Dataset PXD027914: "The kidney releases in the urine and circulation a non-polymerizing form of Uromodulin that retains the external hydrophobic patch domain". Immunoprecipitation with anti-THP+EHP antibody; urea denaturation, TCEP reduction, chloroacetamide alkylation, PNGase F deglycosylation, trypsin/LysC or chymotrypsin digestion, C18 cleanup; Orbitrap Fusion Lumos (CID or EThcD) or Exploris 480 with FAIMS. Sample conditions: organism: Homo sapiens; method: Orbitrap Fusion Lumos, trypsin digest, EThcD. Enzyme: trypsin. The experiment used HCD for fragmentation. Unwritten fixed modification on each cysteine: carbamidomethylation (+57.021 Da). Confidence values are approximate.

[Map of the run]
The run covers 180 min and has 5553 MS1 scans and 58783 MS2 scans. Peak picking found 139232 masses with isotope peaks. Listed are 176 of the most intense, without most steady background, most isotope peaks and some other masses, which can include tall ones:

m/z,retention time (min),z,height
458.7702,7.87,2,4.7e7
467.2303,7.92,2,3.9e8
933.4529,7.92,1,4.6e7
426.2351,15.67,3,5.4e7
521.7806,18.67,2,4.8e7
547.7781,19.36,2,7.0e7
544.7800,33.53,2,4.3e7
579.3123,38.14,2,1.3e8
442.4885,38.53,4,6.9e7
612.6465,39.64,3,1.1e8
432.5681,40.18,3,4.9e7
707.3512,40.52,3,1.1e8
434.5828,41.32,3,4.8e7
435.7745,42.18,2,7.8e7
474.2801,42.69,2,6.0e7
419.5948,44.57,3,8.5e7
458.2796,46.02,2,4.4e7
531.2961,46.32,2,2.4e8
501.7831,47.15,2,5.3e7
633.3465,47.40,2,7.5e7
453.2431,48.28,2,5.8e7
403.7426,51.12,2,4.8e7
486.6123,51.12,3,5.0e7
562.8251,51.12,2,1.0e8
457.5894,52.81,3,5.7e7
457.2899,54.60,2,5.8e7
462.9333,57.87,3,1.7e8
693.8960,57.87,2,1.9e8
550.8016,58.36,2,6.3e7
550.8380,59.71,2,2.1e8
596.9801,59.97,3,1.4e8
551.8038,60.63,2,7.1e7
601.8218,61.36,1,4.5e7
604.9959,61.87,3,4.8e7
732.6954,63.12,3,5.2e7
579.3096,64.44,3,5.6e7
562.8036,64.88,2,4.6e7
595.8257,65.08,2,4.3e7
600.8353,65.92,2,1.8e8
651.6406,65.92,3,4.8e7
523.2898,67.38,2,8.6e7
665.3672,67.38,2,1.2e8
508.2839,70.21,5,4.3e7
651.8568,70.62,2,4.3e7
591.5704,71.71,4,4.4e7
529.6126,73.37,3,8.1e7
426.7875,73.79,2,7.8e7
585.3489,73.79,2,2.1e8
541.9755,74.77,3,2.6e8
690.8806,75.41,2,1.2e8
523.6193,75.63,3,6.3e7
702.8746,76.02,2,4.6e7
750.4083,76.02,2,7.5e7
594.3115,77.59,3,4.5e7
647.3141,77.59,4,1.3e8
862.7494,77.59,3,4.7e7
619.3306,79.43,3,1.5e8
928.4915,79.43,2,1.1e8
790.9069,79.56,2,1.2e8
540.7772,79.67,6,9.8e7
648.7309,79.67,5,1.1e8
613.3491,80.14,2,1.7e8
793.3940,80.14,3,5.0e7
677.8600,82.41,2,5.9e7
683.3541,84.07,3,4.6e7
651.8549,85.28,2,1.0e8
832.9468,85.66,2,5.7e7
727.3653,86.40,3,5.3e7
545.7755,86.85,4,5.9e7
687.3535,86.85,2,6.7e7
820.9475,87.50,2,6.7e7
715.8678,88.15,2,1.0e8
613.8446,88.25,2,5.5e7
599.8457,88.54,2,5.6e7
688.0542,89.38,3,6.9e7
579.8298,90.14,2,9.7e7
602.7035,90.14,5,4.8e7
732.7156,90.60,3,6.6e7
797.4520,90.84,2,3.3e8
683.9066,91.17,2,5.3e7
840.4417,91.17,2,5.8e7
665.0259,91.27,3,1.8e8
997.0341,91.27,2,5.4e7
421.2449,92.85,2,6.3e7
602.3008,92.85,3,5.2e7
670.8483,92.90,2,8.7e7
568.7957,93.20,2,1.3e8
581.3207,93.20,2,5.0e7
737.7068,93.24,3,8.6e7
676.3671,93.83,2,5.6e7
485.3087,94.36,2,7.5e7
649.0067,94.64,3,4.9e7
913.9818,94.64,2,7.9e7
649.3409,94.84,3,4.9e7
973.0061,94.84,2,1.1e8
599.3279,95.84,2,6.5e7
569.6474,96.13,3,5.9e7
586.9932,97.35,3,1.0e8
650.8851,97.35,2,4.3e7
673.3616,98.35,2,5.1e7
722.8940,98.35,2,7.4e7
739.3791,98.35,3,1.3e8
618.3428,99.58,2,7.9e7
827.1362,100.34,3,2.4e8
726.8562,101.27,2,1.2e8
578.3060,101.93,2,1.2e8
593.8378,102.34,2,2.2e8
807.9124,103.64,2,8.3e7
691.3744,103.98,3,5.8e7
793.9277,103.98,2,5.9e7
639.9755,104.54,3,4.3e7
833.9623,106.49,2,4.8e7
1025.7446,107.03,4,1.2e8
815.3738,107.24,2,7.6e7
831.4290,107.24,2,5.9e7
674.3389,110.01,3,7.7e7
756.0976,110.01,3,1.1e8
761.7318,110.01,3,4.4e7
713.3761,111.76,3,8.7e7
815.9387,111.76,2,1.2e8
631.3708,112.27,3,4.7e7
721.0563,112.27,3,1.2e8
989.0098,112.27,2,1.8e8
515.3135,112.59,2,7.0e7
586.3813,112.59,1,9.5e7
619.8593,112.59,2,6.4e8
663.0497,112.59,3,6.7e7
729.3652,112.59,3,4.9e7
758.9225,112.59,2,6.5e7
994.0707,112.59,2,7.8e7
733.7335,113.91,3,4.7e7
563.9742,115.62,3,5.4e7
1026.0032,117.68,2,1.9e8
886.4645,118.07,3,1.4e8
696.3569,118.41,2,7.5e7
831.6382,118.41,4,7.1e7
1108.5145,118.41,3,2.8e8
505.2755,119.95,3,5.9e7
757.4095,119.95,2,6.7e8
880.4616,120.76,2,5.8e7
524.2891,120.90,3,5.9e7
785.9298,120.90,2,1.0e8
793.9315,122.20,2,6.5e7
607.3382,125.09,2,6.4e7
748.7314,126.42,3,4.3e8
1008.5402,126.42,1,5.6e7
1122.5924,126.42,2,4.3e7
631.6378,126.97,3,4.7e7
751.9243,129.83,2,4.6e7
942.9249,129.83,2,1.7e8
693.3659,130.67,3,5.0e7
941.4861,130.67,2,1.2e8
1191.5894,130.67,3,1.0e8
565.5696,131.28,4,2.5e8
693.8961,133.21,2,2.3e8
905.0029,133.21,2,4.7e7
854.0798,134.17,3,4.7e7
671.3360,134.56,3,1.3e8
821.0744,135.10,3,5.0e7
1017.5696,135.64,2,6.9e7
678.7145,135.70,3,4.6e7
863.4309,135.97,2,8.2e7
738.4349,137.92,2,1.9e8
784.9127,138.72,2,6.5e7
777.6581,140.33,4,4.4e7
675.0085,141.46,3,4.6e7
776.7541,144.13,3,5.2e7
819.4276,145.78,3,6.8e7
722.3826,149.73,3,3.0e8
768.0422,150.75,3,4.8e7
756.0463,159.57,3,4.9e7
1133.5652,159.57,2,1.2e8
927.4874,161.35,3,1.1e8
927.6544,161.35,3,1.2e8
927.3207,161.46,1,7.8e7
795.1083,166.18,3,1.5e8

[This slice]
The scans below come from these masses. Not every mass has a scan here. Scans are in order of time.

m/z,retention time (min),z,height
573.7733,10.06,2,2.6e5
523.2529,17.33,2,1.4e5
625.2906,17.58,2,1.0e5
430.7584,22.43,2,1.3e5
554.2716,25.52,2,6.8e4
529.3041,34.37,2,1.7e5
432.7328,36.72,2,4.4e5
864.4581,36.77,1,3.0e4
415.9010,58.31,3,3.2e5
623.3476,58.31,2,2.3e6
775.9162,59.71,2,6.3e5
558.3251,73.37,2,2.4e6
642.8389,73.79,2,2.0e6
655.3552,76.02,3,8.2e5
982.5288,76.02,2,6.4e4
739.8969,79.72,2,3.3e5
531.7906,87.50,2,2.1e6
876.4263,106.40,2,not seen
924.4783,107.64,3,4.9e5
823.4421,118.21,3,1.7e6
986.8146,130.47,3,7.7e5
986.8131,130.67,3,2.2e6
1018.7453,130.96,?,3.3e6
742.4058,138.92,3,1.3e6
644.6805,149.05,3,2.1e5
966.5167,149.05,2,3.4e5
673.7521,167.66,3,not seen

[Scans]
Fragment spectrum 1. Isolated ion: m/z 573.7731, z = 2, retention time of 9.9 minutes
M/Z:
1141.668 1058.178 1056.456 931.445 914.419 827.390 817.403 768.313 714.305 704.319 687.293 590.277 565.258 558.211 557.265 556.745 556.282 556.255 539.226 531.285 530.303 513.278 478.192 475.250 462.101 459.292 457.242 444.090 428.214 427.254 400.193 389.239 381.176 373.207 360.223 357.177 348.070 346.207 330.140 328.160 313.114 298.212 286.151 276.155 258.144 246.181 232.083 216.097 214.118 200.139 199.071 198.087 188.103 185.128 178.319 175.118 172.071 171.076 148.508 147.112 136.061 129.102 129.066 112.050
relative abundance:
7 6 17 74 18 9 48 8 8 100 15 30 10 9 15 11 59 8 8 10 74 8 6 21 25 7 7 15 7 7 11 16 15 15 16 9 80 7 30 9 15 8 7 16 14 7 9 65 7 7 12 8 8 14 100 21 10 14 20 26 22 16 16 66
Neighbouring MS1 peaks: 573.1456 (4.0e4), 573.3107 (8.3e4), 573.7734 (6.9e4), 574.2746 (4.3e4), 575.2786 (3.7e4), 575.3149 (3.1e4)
Sequence: TNNLNDDNVK
Assignment confidence: 0.99
Other contenders: none found
Peaks accounted for:
y1: 147.112
y2: 246.181
y3: 360.223
y4: 475.250
y5: 590.277
y6: 704.319
y7: 817.403
y8: 931.445
b2: 216.097
b3: 330.140
b5: 557.265
y1-H2O: 129.102
y4-H2O: 457.242
y6-NH3: 687.293
y8-NH3: 914.419
b2-H2O: 198.087
b2-NH3: 199.071
b3-NH3: 313.114
a2: 188.103
prec-NH3^2: 565.258

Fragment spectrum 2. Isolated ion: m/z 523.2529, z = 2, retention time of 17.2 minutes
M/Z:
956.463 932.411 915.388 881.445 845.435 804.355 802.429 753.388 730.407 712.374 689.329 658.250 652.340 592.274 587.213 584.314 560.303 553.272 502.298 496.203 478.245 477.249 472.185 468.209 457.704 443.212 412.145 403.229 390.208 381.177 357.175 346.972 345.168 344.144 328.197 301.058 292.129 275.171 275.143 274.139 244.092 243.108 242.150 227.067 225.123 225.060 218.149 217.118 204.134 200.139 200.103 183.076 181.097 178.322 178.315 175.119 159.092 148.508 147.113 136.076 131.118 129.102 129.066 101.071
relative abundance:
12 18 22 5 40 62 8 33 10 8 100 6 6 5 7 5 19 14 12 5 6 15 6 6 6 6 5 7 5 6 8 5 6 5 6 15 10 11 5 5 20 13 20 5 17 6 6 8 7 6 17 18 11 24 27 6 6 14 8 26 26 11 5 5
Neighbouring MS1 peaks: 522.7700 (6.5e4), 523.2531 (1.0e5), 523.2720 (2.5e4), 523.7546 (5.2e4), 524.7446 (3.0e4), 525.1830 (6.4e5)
Sequence: IQDPDCVAK
Assignment confidence: 0.99
Other contenders: none found
Peaks accounted for:
y1: 147.113
y2: 218.149
y4: 477.249
y5: 592.274
y6: 689.329
y6^2: 345.168
y7: 804.355
y8: 932.411
b2: 242.150
b3: 357.175
y1-H2O: 129.102
y2-H2O: 200.139
y8-NH3: 915.388
y8-H2O^2: 457.704
b2-NH3: 225.123
internal PDCV: 472.185
Q immonium: 101.071

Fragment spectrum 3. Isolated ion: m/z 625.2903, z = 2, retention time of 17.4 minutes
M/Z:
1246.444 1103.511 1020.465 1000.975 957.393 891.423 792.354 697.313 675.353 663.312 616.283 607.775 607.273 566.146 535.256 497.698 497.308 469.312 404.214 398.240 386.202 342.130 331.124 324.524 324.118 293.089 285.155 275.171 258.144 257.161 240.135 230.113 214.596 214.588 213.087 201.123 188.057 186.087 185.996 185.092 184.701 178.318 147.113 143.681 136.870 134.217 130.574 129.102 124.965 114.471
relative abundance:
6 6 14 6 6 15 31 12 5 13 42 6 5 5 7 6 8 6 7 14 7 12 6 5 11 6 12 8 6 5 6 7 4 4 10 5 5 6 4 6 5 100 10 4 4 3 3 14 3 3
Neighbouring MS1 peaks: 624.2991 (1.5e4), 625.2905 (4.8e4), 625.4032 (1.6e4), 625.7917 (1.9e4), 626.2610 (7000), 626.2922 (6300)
Sequence: QTEVEQMEQK
Assignment confidence: 0.99
Other contenders: none found
Peaks accounted for:
y1: 147.113
y2: 275.171
y3: 404.214
y4: 535.256
y5: 663.312
y6: 792.354
y7: 891.423
y8: 1020.465
b2: 230.113
y1-H2O: 129.102
y2-H2O: 257.161
y2-NH3: 258.144
y3-H2O: 386.202
y9-H2O: 1103.511
b2-NH3: 213.087
b3-NH3: 342.130
b6-H2O: 697.313
b8-H2O: 957.393
prec-H2O^2: 616.283

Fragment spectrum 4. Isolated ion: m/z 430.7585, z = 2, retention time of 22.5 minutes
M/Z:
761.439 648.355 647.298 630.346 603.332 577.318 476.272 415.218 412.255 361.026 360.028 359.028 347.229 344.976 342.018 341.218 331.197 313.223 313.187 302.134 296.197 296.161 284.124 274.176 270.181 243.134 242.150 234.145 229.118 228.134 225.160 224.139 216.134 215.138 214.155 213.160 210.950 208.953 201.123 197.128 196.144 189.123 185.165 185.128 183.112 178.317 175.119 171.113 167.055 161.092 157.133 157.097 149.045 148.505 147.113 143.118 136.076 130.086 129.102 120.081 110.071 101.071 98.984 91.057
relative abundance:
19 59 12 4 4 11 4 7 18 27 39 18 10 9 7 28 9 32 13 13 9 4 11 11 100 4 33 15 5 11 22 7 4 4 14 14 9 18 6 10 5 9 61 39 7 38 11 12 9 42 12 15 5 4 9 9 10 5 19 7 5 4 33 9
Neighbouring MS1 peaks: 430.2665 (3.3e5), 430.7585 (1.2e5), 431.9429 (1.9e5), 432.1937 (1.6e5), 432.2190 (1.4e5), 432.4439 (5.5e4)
Sequence: VLATEISK
Assignment confidence: 0.99
Other contenders: none found
Peaks accounted for:
y1: 147.113
y2: 234.145
y3: 347.229
y4: 476.272
y5: 577.318
y6: 648.355
y7: 761.439
b2: 213.160
y1-H2O: 129.102
y1-NH3: 130.086
y2-H2O: 216.134
y6-H2O: 630.346
a2: 185.165
internal ATE-H2O: 284.124
internal ATE: 302.134
internal LATE: 415.218

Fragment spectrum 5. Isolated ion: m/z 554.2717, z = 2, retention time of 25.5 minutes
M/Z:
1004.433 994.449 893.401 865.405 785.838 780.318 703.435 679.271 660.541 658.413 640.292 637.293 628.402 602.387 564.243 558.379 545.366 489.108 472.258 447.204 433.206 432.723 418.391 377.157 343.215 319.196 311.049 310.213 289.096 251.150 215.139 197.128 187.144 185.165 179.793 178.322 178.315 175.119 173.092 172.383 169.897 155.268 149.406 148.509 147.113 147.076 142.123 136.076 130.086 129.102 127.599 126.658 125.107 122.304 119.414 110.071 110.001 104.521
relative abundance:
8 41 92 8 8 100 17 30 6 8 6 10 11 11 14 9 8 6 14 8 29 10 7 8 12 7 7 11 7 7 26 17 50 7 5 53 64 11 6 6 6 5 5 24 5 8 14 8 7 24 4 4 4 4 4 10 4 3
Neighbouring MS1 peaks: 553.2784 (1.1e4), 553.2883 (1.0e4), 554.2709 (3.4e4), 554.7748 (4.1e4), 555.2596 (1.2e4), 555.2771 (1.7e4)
Sequence: LTLTDCQEK
Assignment confidence: 0.98
Other contenders: none found
Peaks accounted for:
y1: 147.113
y4: 564.243
y5: 679.271
y6: 780.318
y7: 893.401
y7^2: 447.204
y8: 994.449
b2: 215.139
y1-H2O: 129.102
y1-NH3: 130.086
b2-H2O: 197.128
b3-H2O: 310.213
a2: 187.144
internal CQ: 289.096

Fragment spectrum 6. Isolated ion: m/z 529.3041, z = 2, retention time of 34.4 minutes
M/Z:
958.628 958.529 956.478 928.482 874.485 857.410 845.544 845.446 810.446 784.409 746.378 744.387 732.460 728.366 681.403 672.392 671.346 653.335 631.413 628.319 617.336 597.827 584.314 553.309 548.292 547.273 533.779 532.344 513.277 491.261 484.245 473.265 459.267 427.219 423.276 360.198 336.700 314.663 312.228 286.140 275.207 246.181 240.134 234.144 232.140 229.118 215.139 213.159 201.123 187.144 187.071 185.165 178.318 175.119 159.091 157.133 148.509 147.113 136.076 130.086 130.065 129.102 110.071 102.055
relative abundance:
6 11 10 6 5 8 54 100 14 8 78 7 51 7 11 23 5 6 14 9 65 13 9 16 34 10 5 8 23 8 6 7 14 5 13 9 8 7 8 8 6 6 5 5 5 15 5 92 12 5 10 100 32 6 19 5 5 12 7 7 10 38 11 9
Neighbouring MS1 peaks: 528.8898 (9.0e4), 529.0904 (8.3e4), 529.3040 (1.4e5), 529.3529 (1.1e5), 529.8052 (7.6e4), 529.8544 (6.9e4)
Sequence: VLVESAVQGR
Assignment confidence: 0.99
Other contenders: none found
Peaks accounted for:
y1: 175.119
y2: 232.140
y3: 360.198
y4: 459.267
y6: 617.336
y7: 746.378
y8: 845.446
y9: 958.529
b2: 213.159
b3: 312.228
y5-NH3: 513.277
y7-H2O: 728.366
a2: 185.165
internal VE-CO: 201.123
internal VE: 229.118
E immonium: 102.055
Another precursor seems to contribute: VLITVSAVKK (2+), giving y1 147.113, y2 275.207, y5 532.344, y6 631.413, y7 732.460, y8 845.544, y9 958.628

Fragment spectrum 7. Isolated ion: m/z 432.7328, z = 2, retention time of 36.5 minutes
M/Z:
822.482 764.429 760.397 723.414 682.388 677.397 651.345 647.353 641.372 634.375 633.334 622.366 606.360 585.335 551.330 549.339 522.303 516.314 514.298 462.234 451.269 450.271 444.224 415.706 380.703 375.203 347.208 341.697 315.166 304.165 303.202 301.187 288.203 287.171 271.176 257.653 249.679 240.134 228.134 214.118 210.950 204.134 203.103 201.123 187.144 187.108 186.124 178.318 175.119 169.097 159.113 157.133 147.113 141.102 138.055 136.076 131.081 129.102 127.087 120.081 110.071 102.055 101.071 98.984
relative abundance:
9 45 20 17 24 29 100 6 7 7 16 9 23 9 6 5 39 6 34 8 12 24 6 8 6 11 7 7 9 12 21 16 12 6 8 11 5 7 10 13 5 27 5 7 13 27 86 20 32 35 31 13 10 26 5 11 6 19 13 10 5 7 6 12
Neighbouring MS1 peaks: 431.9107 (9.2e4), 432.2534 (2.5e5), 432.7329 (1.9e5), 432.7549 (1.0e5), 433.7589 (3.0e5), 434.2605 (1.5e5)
Sequence: NVEAYLR
Assignment confidence: 0.90
Other contenders: none found
Peaks accounted for:
y1: 175.119
y2: 288.203
y3: 451.269
y4: 522.303
y5: 651.345
b2: 214.118
y2-NH3: 271.176
y5-H2O: 633.334
a2: 186.124
a3: 315.166
E immonium: 102.055
Y immonium: 136.076
Another precursor seems to contribute: VSAGVFVGK (2+), giving y1 147.113, b2 187.108, y2 204.134, y3 303.202, y4 450.271, y5 549.339, y6 606.360, y7 677.397, y8 764.429

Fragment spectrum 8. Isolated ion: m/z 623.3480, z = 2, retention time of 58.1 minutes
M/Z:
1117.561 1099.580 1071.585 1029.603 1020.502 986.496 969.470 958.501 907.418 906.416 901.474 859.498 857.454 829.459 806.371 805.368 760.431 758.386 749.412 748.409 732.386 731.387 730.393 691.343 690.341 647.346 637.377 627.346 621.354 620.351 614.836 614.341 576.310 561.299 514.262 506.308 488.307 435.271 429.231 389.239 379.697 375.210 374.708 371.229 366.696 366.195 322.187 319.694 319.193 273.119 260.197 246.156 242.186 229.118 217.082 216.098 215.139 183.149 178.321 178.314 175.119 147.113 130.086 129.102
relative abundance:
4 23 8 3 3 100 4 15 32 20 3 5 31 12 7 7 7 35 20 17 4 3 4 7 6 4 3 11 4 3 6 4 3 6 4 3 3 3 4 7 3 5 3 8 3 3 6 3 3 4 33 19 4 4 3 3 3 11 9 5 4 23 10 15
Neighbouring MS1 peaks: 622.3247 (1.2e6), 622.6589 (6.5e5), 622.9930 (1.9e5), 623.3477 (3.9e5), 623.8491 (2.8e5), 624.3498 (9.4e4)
Sequence: RVEELMVELK
Assignment confidence: 0.99
Other contenders: none found
Peaks accounted for:
y1: 147.113
y2: 260.197
y3: 389.239
y4: 488.307
b4: 514.262
b5: 627.346
b6: 758.386
b6^2: 379.697
b7: 857.454
b7^2: 429.231
b8: 986.496
b9: 1099.580
y1-H2O: 129.102
y1-NH3: 130.086
y2-H2O: 242.186
y3-H2O: 371.229
b8-NH3: 969.470
a6: 730.393
a7: 829.459
a8: 958.501
a9: 1071.585
prec-H2O^2: 614.341
prec-NH3^2: 614.836
internal VE: 229.118
Another precursor seems to contribute: LAHLANQPITDESLDAR (3+), giving y1 175.119, y2 246.156, b3 322.187, b4 435.271, b5 506.308, y5 561.299, b6 620.351, y6 690.341, b7 748.409, y7 805.368, y8 906.416

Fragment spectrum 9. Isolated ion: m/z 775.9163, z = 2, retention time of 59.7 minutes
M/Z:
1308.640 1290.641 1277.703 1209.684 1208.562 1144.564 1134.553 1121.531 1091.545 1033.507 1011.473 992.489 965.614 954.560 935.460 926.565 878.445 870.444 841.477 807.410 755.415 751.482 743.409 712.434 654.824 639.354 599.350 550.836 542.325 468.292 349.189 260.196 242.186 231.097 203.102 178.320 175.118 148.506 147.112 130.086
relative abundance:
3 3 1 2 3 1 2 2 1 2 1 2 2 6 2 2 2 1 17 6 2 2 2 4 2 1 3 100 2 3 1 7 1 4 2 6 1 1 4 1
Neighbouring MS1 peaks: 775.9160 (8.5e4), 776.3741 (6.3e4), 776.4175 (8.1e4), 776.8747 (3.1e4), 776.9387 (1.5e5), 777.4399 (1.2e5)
Sequence: IKPSLDTYISAGER at M+1
Assignment confidence: 0.70
Other contenders: none found
Peaks accounted for:
y1: 175.118
y9: 1011.473
y12: 1308.640
y12^2: 654.824
b2: 242.186
y12-H2O: 1290.641

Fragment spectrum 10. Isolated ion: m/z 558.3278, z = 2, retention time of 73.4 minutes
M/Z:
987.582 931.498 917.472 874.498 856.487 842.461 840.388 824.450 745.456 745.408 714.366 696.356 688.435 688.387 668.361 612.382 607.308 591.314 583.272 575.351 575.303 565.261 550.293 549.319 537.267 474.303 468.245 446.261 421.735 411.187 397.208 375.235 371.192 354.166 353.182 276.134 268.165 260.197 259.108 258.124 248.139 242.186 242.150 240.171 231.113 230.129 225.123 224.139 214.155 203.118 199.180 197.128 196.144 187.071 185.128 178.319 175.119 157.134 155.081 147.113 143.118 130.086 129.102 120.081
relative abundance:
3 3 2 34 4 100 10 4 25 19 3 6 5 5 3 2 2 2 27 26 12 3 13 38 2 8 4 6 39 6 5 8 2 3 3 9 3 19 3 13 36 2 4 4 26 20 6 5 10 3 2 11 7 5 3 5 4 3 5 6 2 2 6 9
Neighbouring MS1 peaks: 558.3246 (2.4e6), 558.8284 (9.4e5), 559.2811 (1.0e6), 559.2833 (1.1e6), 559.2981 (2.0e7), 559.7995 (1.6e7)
Sequence: QLEGLTVSLR
Assignment confidence: 0.90
Other contenders: none found
Peaks accounted for:
y1: 175.119
y3: 375.235
y4: 474.303
y5: 575.351
y6: 688.435
y7: 745.456
y8: 874.498
y9: 987.582
b2: 242.150
b3: 371.192
y8-H2O: 856.487
b2-H2O: 224.139
b2-NH3: 225.123
b3-H2O: 353.182
b3-NH3: 354.166
b4-NH3: 411.187
a2: 214.155
prec-H2O^2: 549.319

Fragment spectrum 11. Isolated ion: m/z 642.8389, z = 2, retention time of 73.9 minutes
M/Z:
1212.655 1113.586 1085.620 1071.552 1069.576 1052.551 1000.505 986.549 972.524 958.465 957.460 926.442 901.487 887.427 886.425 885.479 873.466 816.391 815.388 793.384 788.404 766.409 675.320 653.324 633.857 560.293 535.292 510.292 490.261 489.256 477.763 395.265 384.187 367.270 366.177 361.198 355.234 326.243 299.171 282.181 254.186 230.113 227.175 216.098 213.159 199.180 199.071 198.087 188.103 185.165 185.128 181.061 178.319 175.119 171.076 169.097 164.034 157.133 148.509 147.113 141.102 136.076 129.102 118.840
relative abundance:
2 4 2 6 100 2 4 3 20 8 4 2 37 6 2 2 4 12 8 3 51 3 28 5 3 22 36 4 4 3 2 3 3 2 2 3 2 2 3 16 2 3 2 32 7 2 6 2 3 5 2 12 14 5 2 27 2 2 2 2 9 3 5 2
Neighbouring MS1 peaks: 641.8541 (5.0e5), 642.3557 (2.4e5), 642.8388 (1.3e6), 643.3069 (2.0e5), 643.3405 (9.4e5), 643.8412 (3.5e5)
Sequence: SQPAILDAQWR
Assignment confidence: 0.99
Other contenders: none found
Peaks accounted for:
y1: 175.119
y2: 361.198
y3: 489.256
y4: 560.293
y5: 675.320
y6: 788.404
y7: 901.487
y8: 972.524
y9: 1069.576
y9^2: 535.292
b2: 216.098
b4: 384.187
y8-H2O^2: 477.763
y9-NH3: 1052.551
b2-H2O: 198.087
b2-NH3: 199.071
b4-H2O: 366.177
a2: 188.103
internal PA-CO: 141.102
internal AI-CO: 157.133
internal PA: 169.097
internal AI: 185.128
internal IL-CO: 199.180
internal IL: 227.175
internal PAI: 282.181
internal PAIL: 395.265
internal PAILD: 510.292

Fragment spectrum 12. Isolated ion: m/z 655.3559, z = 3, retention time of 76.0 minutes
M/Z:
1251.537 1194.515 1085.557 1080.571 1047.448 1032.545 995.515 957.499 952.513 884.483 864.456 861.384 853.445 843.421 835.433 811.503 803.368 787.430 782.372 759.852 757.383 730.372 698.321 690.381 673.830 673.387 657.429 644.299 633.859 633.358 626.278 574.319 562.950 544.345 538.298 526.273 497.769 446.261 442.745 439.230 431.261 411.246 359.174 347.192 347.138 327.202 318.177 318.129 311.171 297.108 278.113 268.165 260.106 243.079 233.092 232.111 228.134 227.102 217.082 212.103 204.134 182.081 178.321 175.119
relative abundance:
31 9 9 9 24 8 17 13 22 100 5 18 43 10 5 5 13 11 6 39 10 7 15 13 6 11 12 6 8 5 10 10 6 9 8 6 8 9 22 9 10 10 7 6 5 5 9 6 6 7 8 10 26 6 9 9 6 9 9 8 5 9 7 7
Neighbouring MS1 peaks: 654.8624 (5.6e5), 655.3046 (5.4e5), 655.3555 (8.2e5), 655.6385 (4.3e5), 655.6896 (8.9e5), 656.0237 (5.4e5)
Sequence: VKVFTDYVQPNVQVAEK
Assignment confidence: 0.99
Other contenders: none found
Peaks accounted for:
y3: 347.192
y4: 446.261
y5: 574.319
y6: 673.387
y7: 787.430
y8: 884.483
y8^2: 442.745
b6: 690.381
b7: 853.445
b8: 952.513
b9: 1080.571
y9-NH3: 995.515
y9-H2O^2: 497.769
b7-H2O: 835.433
internal PNV: 311.171
internal VQV: 327.202
internal VQPN: 439.230
internal PNVQV: 538.298
Another precursor seems to contribute: VCVSPGIGFGEYGDDHVR (3+), giving y1 175.119, b2 260.106, b3 359.174, y3 411.246, y4 526.273, y6 698.321, y7 861.384, y9 1047.448, y10 1194.515, y11 1251.537

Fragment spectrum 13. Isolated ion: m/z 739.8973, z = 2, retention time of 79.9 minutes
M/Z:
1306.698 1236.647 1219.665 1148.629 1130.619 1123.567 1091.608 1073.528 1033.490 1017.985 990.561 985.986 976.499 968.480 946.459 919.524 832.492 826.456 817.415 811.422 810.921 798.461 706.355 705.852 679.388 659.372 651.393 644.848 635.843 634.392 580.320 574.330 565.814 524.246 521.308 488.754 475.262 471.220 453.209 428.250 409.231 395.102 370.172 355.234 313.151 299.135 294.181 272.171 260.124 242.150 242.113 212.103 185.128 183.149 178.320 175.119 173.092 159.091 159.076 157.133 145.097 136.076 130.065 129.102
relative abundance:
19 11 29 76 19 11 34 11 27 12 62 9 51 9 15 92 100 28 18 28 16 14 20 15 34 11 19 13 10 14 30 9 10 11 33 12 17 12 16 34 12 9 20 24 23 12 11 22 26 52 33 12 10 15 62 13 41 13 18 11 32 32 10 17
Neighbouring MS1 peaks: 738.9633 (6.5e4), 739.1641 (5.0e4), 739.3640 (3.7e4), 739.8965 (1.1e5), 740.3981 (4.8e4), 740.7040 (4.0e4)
Sequence: TASAGTASPTLGGLFK
Assignment confidence: 0.99
Other contenders: none found
Peaks accounted for:
y2: 294.181
y5: 521.308
y6: 634.392
y8: 832.492
y9: 919.524
y10: 990.561
y11: 1091.608
y12: 1148.629
y13: 1219.665
y14: 1306.698
b2: 173.092
b3: 260.124
y1-H2O: 129.102
y12-H2O: 1130.619
y12-H2O^2: 565.814
y14-H2O^2: 644.848
b3-H2O: 242.113
b4-H2O: 313.151
b5-H2O: 370.172
b6-H2O: 471.220
a2: 145.097
internal AS: 159.076

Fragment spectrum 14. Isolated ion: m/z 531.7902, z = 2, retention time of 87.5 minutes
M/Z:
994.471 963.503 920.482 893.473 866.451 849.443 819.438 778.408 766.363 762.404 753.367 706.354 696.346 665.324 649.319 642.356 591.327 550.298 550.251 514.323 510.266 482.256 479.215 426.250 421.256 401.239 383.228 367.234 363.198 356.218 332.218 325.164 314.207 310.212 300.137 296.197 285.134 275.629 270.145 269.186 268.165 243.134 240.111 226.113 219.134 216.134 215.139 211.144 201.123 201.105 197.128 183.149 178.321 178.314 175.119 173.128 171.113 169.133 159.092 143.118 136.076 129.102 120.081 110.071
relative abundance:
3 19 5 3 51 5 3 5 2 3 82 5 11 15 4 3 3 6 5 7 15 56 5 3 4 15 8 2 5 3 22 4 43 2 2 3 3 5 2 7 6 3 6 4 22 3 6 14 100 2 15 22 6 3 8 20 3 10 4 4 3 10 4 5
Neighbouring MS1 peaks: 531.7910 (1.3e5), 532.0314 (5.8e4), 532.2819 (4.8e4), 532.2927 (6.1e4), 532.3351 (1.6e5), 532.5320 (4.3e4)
Sequence: VPLGWFTSR
Assignment confidence: 0.99
Other contenders: none found
Peaks accounted for:
y1: 175.119
y3: 363.198
y4: 510.266
y5: 696.346
y6: 753.367
y7: 866.451
y8: 963.503
y8^2: 482.256
b2: 197.128
b3: 310.212
b4: 367.234
a2: 169.133
internal PLG: 268.165
F immonium: 120.081
W immonium: 159.092
Another precursor seems to contribute: HFGHAVISKPMAAIDEVFR (4+), giving b2 285.134, y3 421.256, b4 479.215, b5 550.251, y4 550.298, b6 649.319, y5 665.324, b7 762.404, y6 778.408, y7 849.443, y8 920.482

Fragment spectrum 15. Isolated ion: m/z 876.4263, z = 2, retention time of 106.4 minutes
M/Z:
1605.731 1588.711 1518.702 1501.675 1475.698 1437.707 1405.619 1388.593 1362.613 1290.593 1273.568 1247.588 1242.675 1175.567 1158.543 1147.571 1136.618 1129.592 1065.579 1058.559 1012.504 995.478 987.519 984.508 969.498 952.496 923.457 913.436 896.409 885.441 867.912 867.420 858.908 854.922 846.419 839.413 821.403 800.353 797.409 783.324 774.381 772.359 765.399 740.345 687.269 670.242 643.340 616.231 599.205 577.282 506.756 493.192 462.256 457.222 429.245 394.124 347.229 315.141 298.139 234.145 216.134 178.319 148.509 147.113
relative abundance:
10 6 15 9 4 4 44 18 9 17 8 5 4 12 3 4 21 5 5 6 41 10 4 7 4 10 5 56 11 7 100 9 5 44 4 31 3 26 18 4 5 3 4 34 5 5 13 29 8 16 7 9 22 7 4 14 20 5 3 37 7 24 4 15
Sequence: [+43.0058]-DRGEDALIVYDDLSK
Assignment confidence: 0.85
Other contenders: none found
Peaks accounted for:
y1: 147.113
y2: 234.145
y3: 347.229
y4: 462.256
y5: 577.282
y6: 740.345
y7: 839.413
y8: 952.496
y9: 1065.579
y10: 1136.618
y13: 1437.707
y14^2: 797.409
b2: 315.141
b5: 616.231
b6: 687.269
b7: 800.353
b8: 913.436
b8^2: 457.222
b9: 1012.504
b9^2: 506.756
b10: 1175.567
b11: 1290.593
b12: 1405.619
b13: 1518.702
b14: 1605.731
y2-H2O: 216.134
y7-H2O: 821.403
b5-NH3: 599.205
b6-NH3: 670.242
b7-NH3: 783.324
b8-NH3: 896.409
b9-NH3: 995.478
b10-NH3: 1158.543
b11-NH3: 1273.568
b12-NH3: 1388.593
b13-NH3: 1501.675
b14-NH3: 1588.711
a7: 772.359
a8: 885.441
a9: 984.508
a10: 1147.571
prec-H2O^2: 867.420
prec-NH3^2: 867.912
internal YDD: 394.124
internal VYDD: 493.192

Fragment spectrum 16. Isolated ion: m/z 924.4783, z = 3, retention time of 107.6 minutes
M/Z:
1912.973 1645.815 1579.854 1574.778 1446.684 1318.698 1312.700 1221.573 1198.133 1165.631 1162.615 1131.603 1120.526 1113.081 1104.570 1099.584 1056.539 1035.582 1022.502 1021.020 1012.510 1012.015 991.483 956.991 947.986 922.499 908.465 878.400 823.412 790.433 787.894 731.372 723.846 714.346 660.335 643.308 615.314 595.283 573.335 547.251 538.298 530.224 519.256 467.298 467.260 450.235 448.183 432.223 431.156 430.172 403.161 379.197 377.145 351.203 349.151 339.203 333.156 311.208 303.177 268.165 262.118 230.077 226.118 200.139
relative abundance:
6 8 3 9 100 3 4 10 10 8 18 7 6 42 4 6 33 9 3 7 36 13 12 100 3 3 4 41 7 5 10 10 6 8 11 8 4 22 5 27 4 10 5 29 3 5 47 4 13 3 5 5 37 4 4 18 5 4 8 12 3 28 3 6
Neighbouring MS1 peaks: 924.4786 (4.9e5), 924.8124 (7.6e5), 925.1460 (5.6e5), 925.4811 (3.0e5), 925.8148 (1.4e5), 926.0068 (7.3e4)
Sequence: DNFAVLAQPGIAKPQTELPADYEQR
Assignment confidence: 0.90
Other contenders: none found
Peaks accounted for:
y2: 303.177
y3: 432.223
y4: 595.283
y7: 878.400
y8: 991.483
y9: 1120.526
y10: 1221.573
y12: 1446.684
y12^2: 723.846
y13: 1574.778
y13^2: 787.894
y14: 1645.815
y14^2: 823.412
y16^2: 908.465
y17: 1912.973
y17^2: 956.991
y18^2: 1021.020
y19^2: 1056.539
y20^2: 1113.081
y21^2: 1162.615
y22^2: 1198.133
b2: 230.077
b3: 377.145
b4: 448.183
b5: 547.251
b6: 660.335
b7: 731.372
y17-H2O^2: 947.986
y18-H2O^2: 1012.015
y18-NH3^2: 1012.510
y20-NH3^2: 1104.570
b4-H2O: 430.172
b4-NH3: 431.156
b5-NH3: 530.224
b6-NH3: 643.308
b7-NH3: 714.346
a3: 349.151
a5: 519.256
internal AK: 200.139
internal QP: 226.118
internal NF: 262.118
internal PGI: 268.165
internal NFA: 333.156
internal PGIA: 339.203
internal PGIAK: 467.298

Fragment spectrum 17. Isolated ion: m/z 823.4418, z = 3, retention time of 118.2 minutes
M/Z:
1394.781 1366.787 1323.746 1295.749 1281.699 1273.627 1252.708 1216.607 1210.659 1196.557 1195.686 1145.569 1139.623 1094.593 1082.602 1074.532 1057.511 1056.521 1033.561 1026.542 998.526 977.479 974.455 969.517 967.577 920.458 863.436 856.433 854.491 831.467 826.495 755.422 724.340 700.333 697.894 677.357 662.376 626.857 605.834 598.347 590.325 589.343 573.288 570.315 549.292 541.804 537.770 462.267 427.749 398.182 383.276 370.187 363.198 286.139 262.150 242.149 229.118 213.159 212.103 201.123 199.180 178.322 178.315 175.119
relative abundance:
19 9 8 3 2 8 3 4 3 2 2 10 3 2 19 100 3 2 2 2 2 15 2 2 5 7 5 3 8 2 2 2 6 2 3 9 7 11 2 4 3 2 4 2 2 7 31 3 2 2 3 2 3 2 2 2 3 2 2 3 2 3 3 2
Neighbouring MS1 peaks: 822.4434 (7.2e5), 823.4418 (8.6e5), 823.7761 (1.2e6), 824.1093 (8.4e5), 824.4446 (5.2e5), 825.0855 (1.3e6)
Sequence: LIRPGMSVIDLGAAPGGWSQVTSR
Assignment confidence: 0.99
Other contenders: none found
Peaks accounted for:
y1: 175.119
y2: 262.150
y3: 363.198
y4: 462.267
y5: 590.325
y6: 677.357
y7: 863.436
y8: 920.458
y9: 977.479
y10: 1074.532
y10^2: 537.770
y11: 1145.569
y11^2: 573.288
y12: 1216.607
y13: 1273.627
b3: 383.276
b7: 755.422
b8: 854.491
b8^2: 427.749
b9: 967.577
b10: 1082.602
b10^2: 541.804
b11: 1195.686
b11^2: 598.347
b12: 1252.708
b12^2: 626.857
b13: 1323.746
b13^2: 662.376
b14: 1394.781
b14^2: 697.894
y10-H2O: 1056.521
y10-NH3: 1057.511
b11-H2O^2: 589.343
a2: 199.180
a8: 826.495
a13: 1295.749
a14: 1366.787
internal VT: 201.123
internal PGG: 212.103
internal VI: 213.159
internal ID: 229.118
internal LGA: 242.149
internal DLG: 286.139
internal PGGW: 398.182

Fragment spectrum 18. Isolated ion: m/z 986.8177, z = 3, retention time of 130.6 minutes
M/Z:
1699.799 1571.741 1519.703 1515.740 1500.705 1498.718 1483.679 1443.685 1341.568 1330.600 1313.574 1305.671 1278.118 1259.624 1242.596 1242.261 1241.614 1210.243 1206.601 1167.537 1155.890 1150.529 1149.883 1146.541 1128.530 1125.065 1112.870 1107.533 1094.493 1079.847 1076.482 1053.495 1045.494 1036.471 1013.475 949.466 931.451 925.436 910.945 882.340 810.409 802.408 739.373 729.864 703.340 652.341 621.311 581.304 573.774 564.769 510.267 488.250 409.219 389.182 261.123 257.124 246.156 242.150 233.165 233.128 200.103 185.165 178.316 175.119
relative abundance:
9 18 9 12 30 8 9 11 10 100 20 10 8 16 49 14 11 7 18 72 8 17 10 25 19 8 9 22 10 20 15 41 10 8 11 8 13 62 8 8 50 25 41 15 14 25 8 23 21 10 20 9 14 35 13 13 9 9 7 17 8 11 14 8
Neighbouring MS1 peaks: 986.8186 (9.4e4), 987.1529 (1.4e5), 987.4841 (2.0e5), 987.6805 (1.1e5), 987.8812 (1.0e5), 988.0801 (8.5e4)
Sequence: LFGEQQVENTLQAGIYNQDASAATYAR
Assignment confidence: 0.99
Other contenders: none found
Peaks accounted for:
y1: 175.119
y2: 246.156
y3: 409.219
y4: 510.267
y5: 581.304
y6: 652.341
y7: 739.373
y8: 810.409
y9: 925.436
y10: 1053.495
y11: 1167.537
y12: 1330.600
y13: 1443.685
y14: 1500.705
y15: 1571.741
y16: 1699.799
b6: 703.340
b7: 802.408
b8: 931.451
b9: 1045.494
b10: 1146.541
b11: 1259.624
b14: 1515.740
y10-NH3: 1036.471
y12-NH3: 1313.574
y14-NH3: 1483.679
b11-H2O: 1241.614
b11-NH3: 1242.596
b14-NH3: 1498.718
a2: 233.165
internal QA: 200.103
internal LQ: 242.150
internal QQ: 257.124

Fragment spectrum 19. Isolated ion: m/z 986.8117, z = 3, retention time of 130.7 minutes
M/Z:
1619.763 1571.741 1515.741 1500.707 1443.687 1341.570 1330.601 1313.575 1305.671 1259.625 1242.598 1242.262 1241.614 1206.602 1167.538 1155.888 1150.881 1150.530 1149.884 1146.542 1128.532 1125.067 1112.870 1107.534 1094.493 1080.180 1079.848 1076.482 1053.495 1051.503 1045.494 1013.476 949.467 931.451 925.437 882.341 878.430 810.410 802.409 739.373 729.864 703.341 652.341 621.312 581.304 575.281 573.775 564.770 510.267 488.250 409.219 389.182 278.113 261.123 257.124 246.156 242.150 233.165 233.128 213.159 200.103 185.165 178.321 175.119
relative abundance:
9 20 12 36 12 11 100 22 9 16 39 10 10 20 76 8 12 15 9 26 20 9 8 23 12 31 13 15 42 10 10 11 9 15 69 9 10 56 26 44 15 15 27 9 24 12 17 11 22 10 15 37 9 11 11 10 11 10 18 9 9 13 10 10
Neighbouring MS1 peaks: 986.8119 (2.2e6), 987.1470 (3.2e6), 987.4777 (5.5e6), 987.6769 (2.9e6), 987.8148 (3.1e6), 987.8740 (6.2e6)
Same precursor as scan 18 and at about the same time. The peaks in common include that scan's y8, y9, y10, y11, y12, y13, y14 and y15.
Sequence: LFGEQQVENTLQAGIYNQDASAATYAR
Assignment confidence: 0.99
Other contenders: none found
Peaks accounted for:
y1: 175.119
y2: 246.156
y3: 409.219
y4: 510.267
y5: 581.304
y6: 652.341
y7: 739.373
y8: 810.410
y9: 925.437
y10: 1053.495
y11: 1167.538
y12: 1330.601
y13: 1443.687
y14: 1500.707
y15: 1571.741
b5: 575.281
b6: 703.341
b7: 802.409
b8: 931.451
b9: 1045.494
b10: 1146.542
b11: 1259.625
b14: 1515.741
y12-NH3: 1313.575
b11-H2O: 1241.614
b11-NH3: 1242.598
a2: 233.165
internal QA: 200.103
internal LQ: 242.150
internal QQ: 257.124
internal YN: 278.113

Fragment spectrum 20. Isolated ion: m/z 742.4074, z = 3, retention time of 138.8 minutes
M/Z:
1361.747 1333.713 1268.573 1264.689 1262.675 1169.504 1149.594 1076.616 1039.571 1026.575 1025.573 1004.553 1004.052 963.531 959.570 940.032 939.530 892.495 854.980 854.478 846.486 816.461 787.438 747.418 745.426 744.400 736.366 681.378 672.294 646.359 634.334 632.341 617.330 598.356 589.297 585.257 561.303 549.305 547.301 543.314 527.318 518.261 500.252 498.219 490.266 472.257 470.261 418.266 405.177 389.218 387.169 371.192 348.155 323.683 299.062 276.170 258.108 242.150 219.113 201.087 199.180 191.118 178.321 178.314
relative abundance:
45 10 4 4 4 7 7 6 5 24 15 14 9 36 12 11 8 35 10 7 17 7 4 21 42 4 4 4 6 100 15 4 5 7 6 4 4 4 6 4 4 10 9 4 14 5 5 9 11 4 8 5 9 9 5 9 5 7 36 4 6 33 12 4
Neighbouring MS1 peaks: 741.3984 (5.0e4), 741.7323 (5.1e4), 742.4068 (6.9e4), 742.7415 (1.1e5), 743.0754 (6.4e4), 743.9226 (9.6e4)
Sequence: FAEGIAFKPSTLAFVPMSALK
Assignment confidence: 0.99
Other contenders: none found
Peaks accounted for:
y4: 418.266
y5: 549.305
y6: 646.359
y6^2: 323.683
y7: 745.426
y8: 892.495
y9: 963.531
y10: 1076.616
y12: 1264.689
y13: 1361.747
y13^2: 681.378
y16^2: 854.478
y18^2: 939.530
y19^2: 1004.052
y20^2: 1039.571
b2: 219.113
b3: 348.155
b4: 405.177
b5: 518.261
b6: 589.297
b7: 736.366
b11: 1149.594
b12: 1262.675
b13: 1333.713
b4-H2O: 387.169
b5-H2O: 500.252
b9-H2O^2: 472.257
a2: 191.118
a5: 490.266
a6: 561.303
internal AE: 201.087
internal GIA: 242.150
internal AEG: 258.108
internal FK: 276.170
internal AEGI: 371.192
internal GIAF: 389.218
internal PSTLA: 470.261
internal PSTLAF: 617.330
y16^2 iso1: 854.980
y18^2 iso1: 940.032
y19^2 iso1: 1004.553

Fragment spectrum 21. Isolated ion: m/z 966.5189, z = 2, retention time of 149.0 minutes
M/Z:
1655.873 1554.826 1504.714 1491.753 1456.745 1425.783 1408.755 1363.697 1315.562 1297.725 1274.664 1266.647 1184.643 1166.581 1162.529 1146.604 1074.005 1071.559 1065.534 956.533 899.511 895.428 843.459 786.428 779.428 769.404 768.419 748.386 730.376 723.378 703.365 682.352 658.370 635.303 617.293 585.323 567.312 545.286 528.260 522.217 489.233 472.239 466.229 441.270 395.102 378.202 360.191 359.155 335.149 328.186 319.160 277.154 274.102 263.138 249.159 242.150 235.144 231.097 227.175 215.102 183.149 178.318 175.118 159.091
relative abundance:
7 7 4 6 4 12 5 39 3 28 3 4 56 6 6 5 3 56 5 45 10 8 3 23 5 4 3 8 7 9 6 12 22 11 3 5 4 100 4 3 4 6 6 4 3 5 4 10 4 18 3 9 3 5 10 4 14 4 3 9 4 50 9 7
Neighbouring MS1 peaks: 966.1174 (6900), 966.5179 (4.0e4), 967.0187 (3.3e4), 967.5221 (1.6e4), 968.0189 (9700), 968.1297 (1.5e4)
Sequence: LYTEQLLDGLQIPLCR
Assignment confidence: 0.99
Other contenders: none found
Peaks accounted for:
y1: 175.118
y2: 335.149
y4: 545.286
y5: 658.370
y6: 786.428
y7: 899.511
y8: 956.533
y9: 1071.559
y10: 1184.643
y11: 1297.725
y12: 1425.783
y13: 1554.826
y14: 1655.873
b2: 277.154
b3: 378.202
b5: 635.303
b6: 748.386
b10: 1146.604
b11: 1274.664
y4-NH3: 528.260
y6-NH3: 769.404
y12-NH3: 1408.755
b3-H2O: 360.191
b4-H2O: 489.233
b5-H2O: 617.293
b6-H2O: 730.376
b7-H2O: 843.459
a2: 249.159
internal LL: 227.175
internal TE: 231.097
internal QL: 242.150
internal TEQ: 359.155
internal TEQL: 472.239
internal YTEQ: 522.217

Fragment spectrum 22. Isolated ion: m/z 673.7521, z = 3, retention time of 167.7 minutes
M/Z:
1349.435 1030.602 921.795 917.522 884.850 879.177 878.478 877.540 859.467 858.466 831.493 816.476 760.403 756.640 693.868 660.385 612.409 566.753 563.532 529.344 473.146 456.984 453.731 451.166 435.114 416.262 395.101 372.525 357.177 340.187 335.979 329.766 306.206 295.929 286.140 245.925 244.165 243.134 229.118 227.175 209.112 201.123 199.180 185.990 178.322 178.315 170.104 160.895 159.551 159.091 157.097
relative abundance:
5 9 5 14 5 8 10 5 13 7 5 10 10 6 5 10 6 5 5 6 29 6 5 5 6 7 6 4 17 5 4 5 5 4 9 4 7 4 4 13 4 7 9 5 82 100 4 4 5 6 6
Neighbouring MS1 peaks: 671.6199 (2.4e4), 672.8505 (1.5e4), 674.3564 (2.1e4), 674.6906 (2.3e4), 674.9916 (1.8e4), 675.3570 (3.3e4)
Sequence: IILPTGLPAILTGVMLAVAR
Assignment confidence: 0.90
Other contenders: none found
Peaks accounted for:
y4: 416.262
y5: 529.344
y6: 660.385
y8: 816.476
y9: 917.522
y10: 1030.602
b2: 227.175
y17-H2O^2: 831.493
a2: 199.180

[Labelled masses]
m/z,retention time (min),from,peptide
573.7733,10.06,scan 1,TNNLNDDNVK
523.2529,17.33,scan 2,IQDPDCVAK
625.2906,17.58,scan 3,QTEVEQMEQK
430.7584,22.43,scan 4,VLATEISK
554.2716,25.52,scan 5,LTLTDCQEK
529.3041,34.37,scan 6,VLVESAVQGR
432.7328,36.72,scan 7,NVEAYLR
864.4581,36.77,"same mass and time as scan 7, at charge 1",NVEAYLR
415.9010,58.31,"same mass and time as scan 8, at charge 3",RVEELMVELK
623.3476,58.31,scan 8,RVEELMVELK
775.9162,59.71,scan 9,IKPSLDTYISAGER at M+1 (uncertain)
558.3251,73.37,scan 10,QLEGLTVSLR
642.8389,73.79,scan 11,SQPAILDAQWR
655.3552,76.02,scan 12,VKVFTDYVQPNVQVAEK
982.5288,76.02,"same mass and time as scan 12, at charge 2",VKVFTDYVQPNVQVAEK
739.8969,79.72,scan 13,TASAGTASPTLGGLFK
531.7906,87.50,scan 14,VPLGWFTSR
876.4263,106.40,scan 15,[+43.0058]-DRGEDALIVYDDLSK
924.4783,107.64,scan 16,DNFAVLAQPGIAKPQTELPADYEQR
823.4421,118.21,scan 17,LIRPGMSVIDLGAAPGGWSQVTSR
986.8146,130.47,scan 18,LFGEQQVENTLQAGIYNQDASAATYAR
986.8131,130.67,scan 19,LFGEQQVENTLQAGIYNQDASAATYAR
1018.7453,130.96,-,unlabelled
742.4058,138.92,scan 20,FAEGIAFKPSTLAFVPMSALK
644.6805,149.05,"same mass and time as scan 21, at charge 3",LYTEQLLDGLQIPLCR
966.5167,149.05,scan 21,LYTEQLLDGLQIPLCR
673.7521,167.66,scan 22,IILPTGLPAILTGVMLAVAR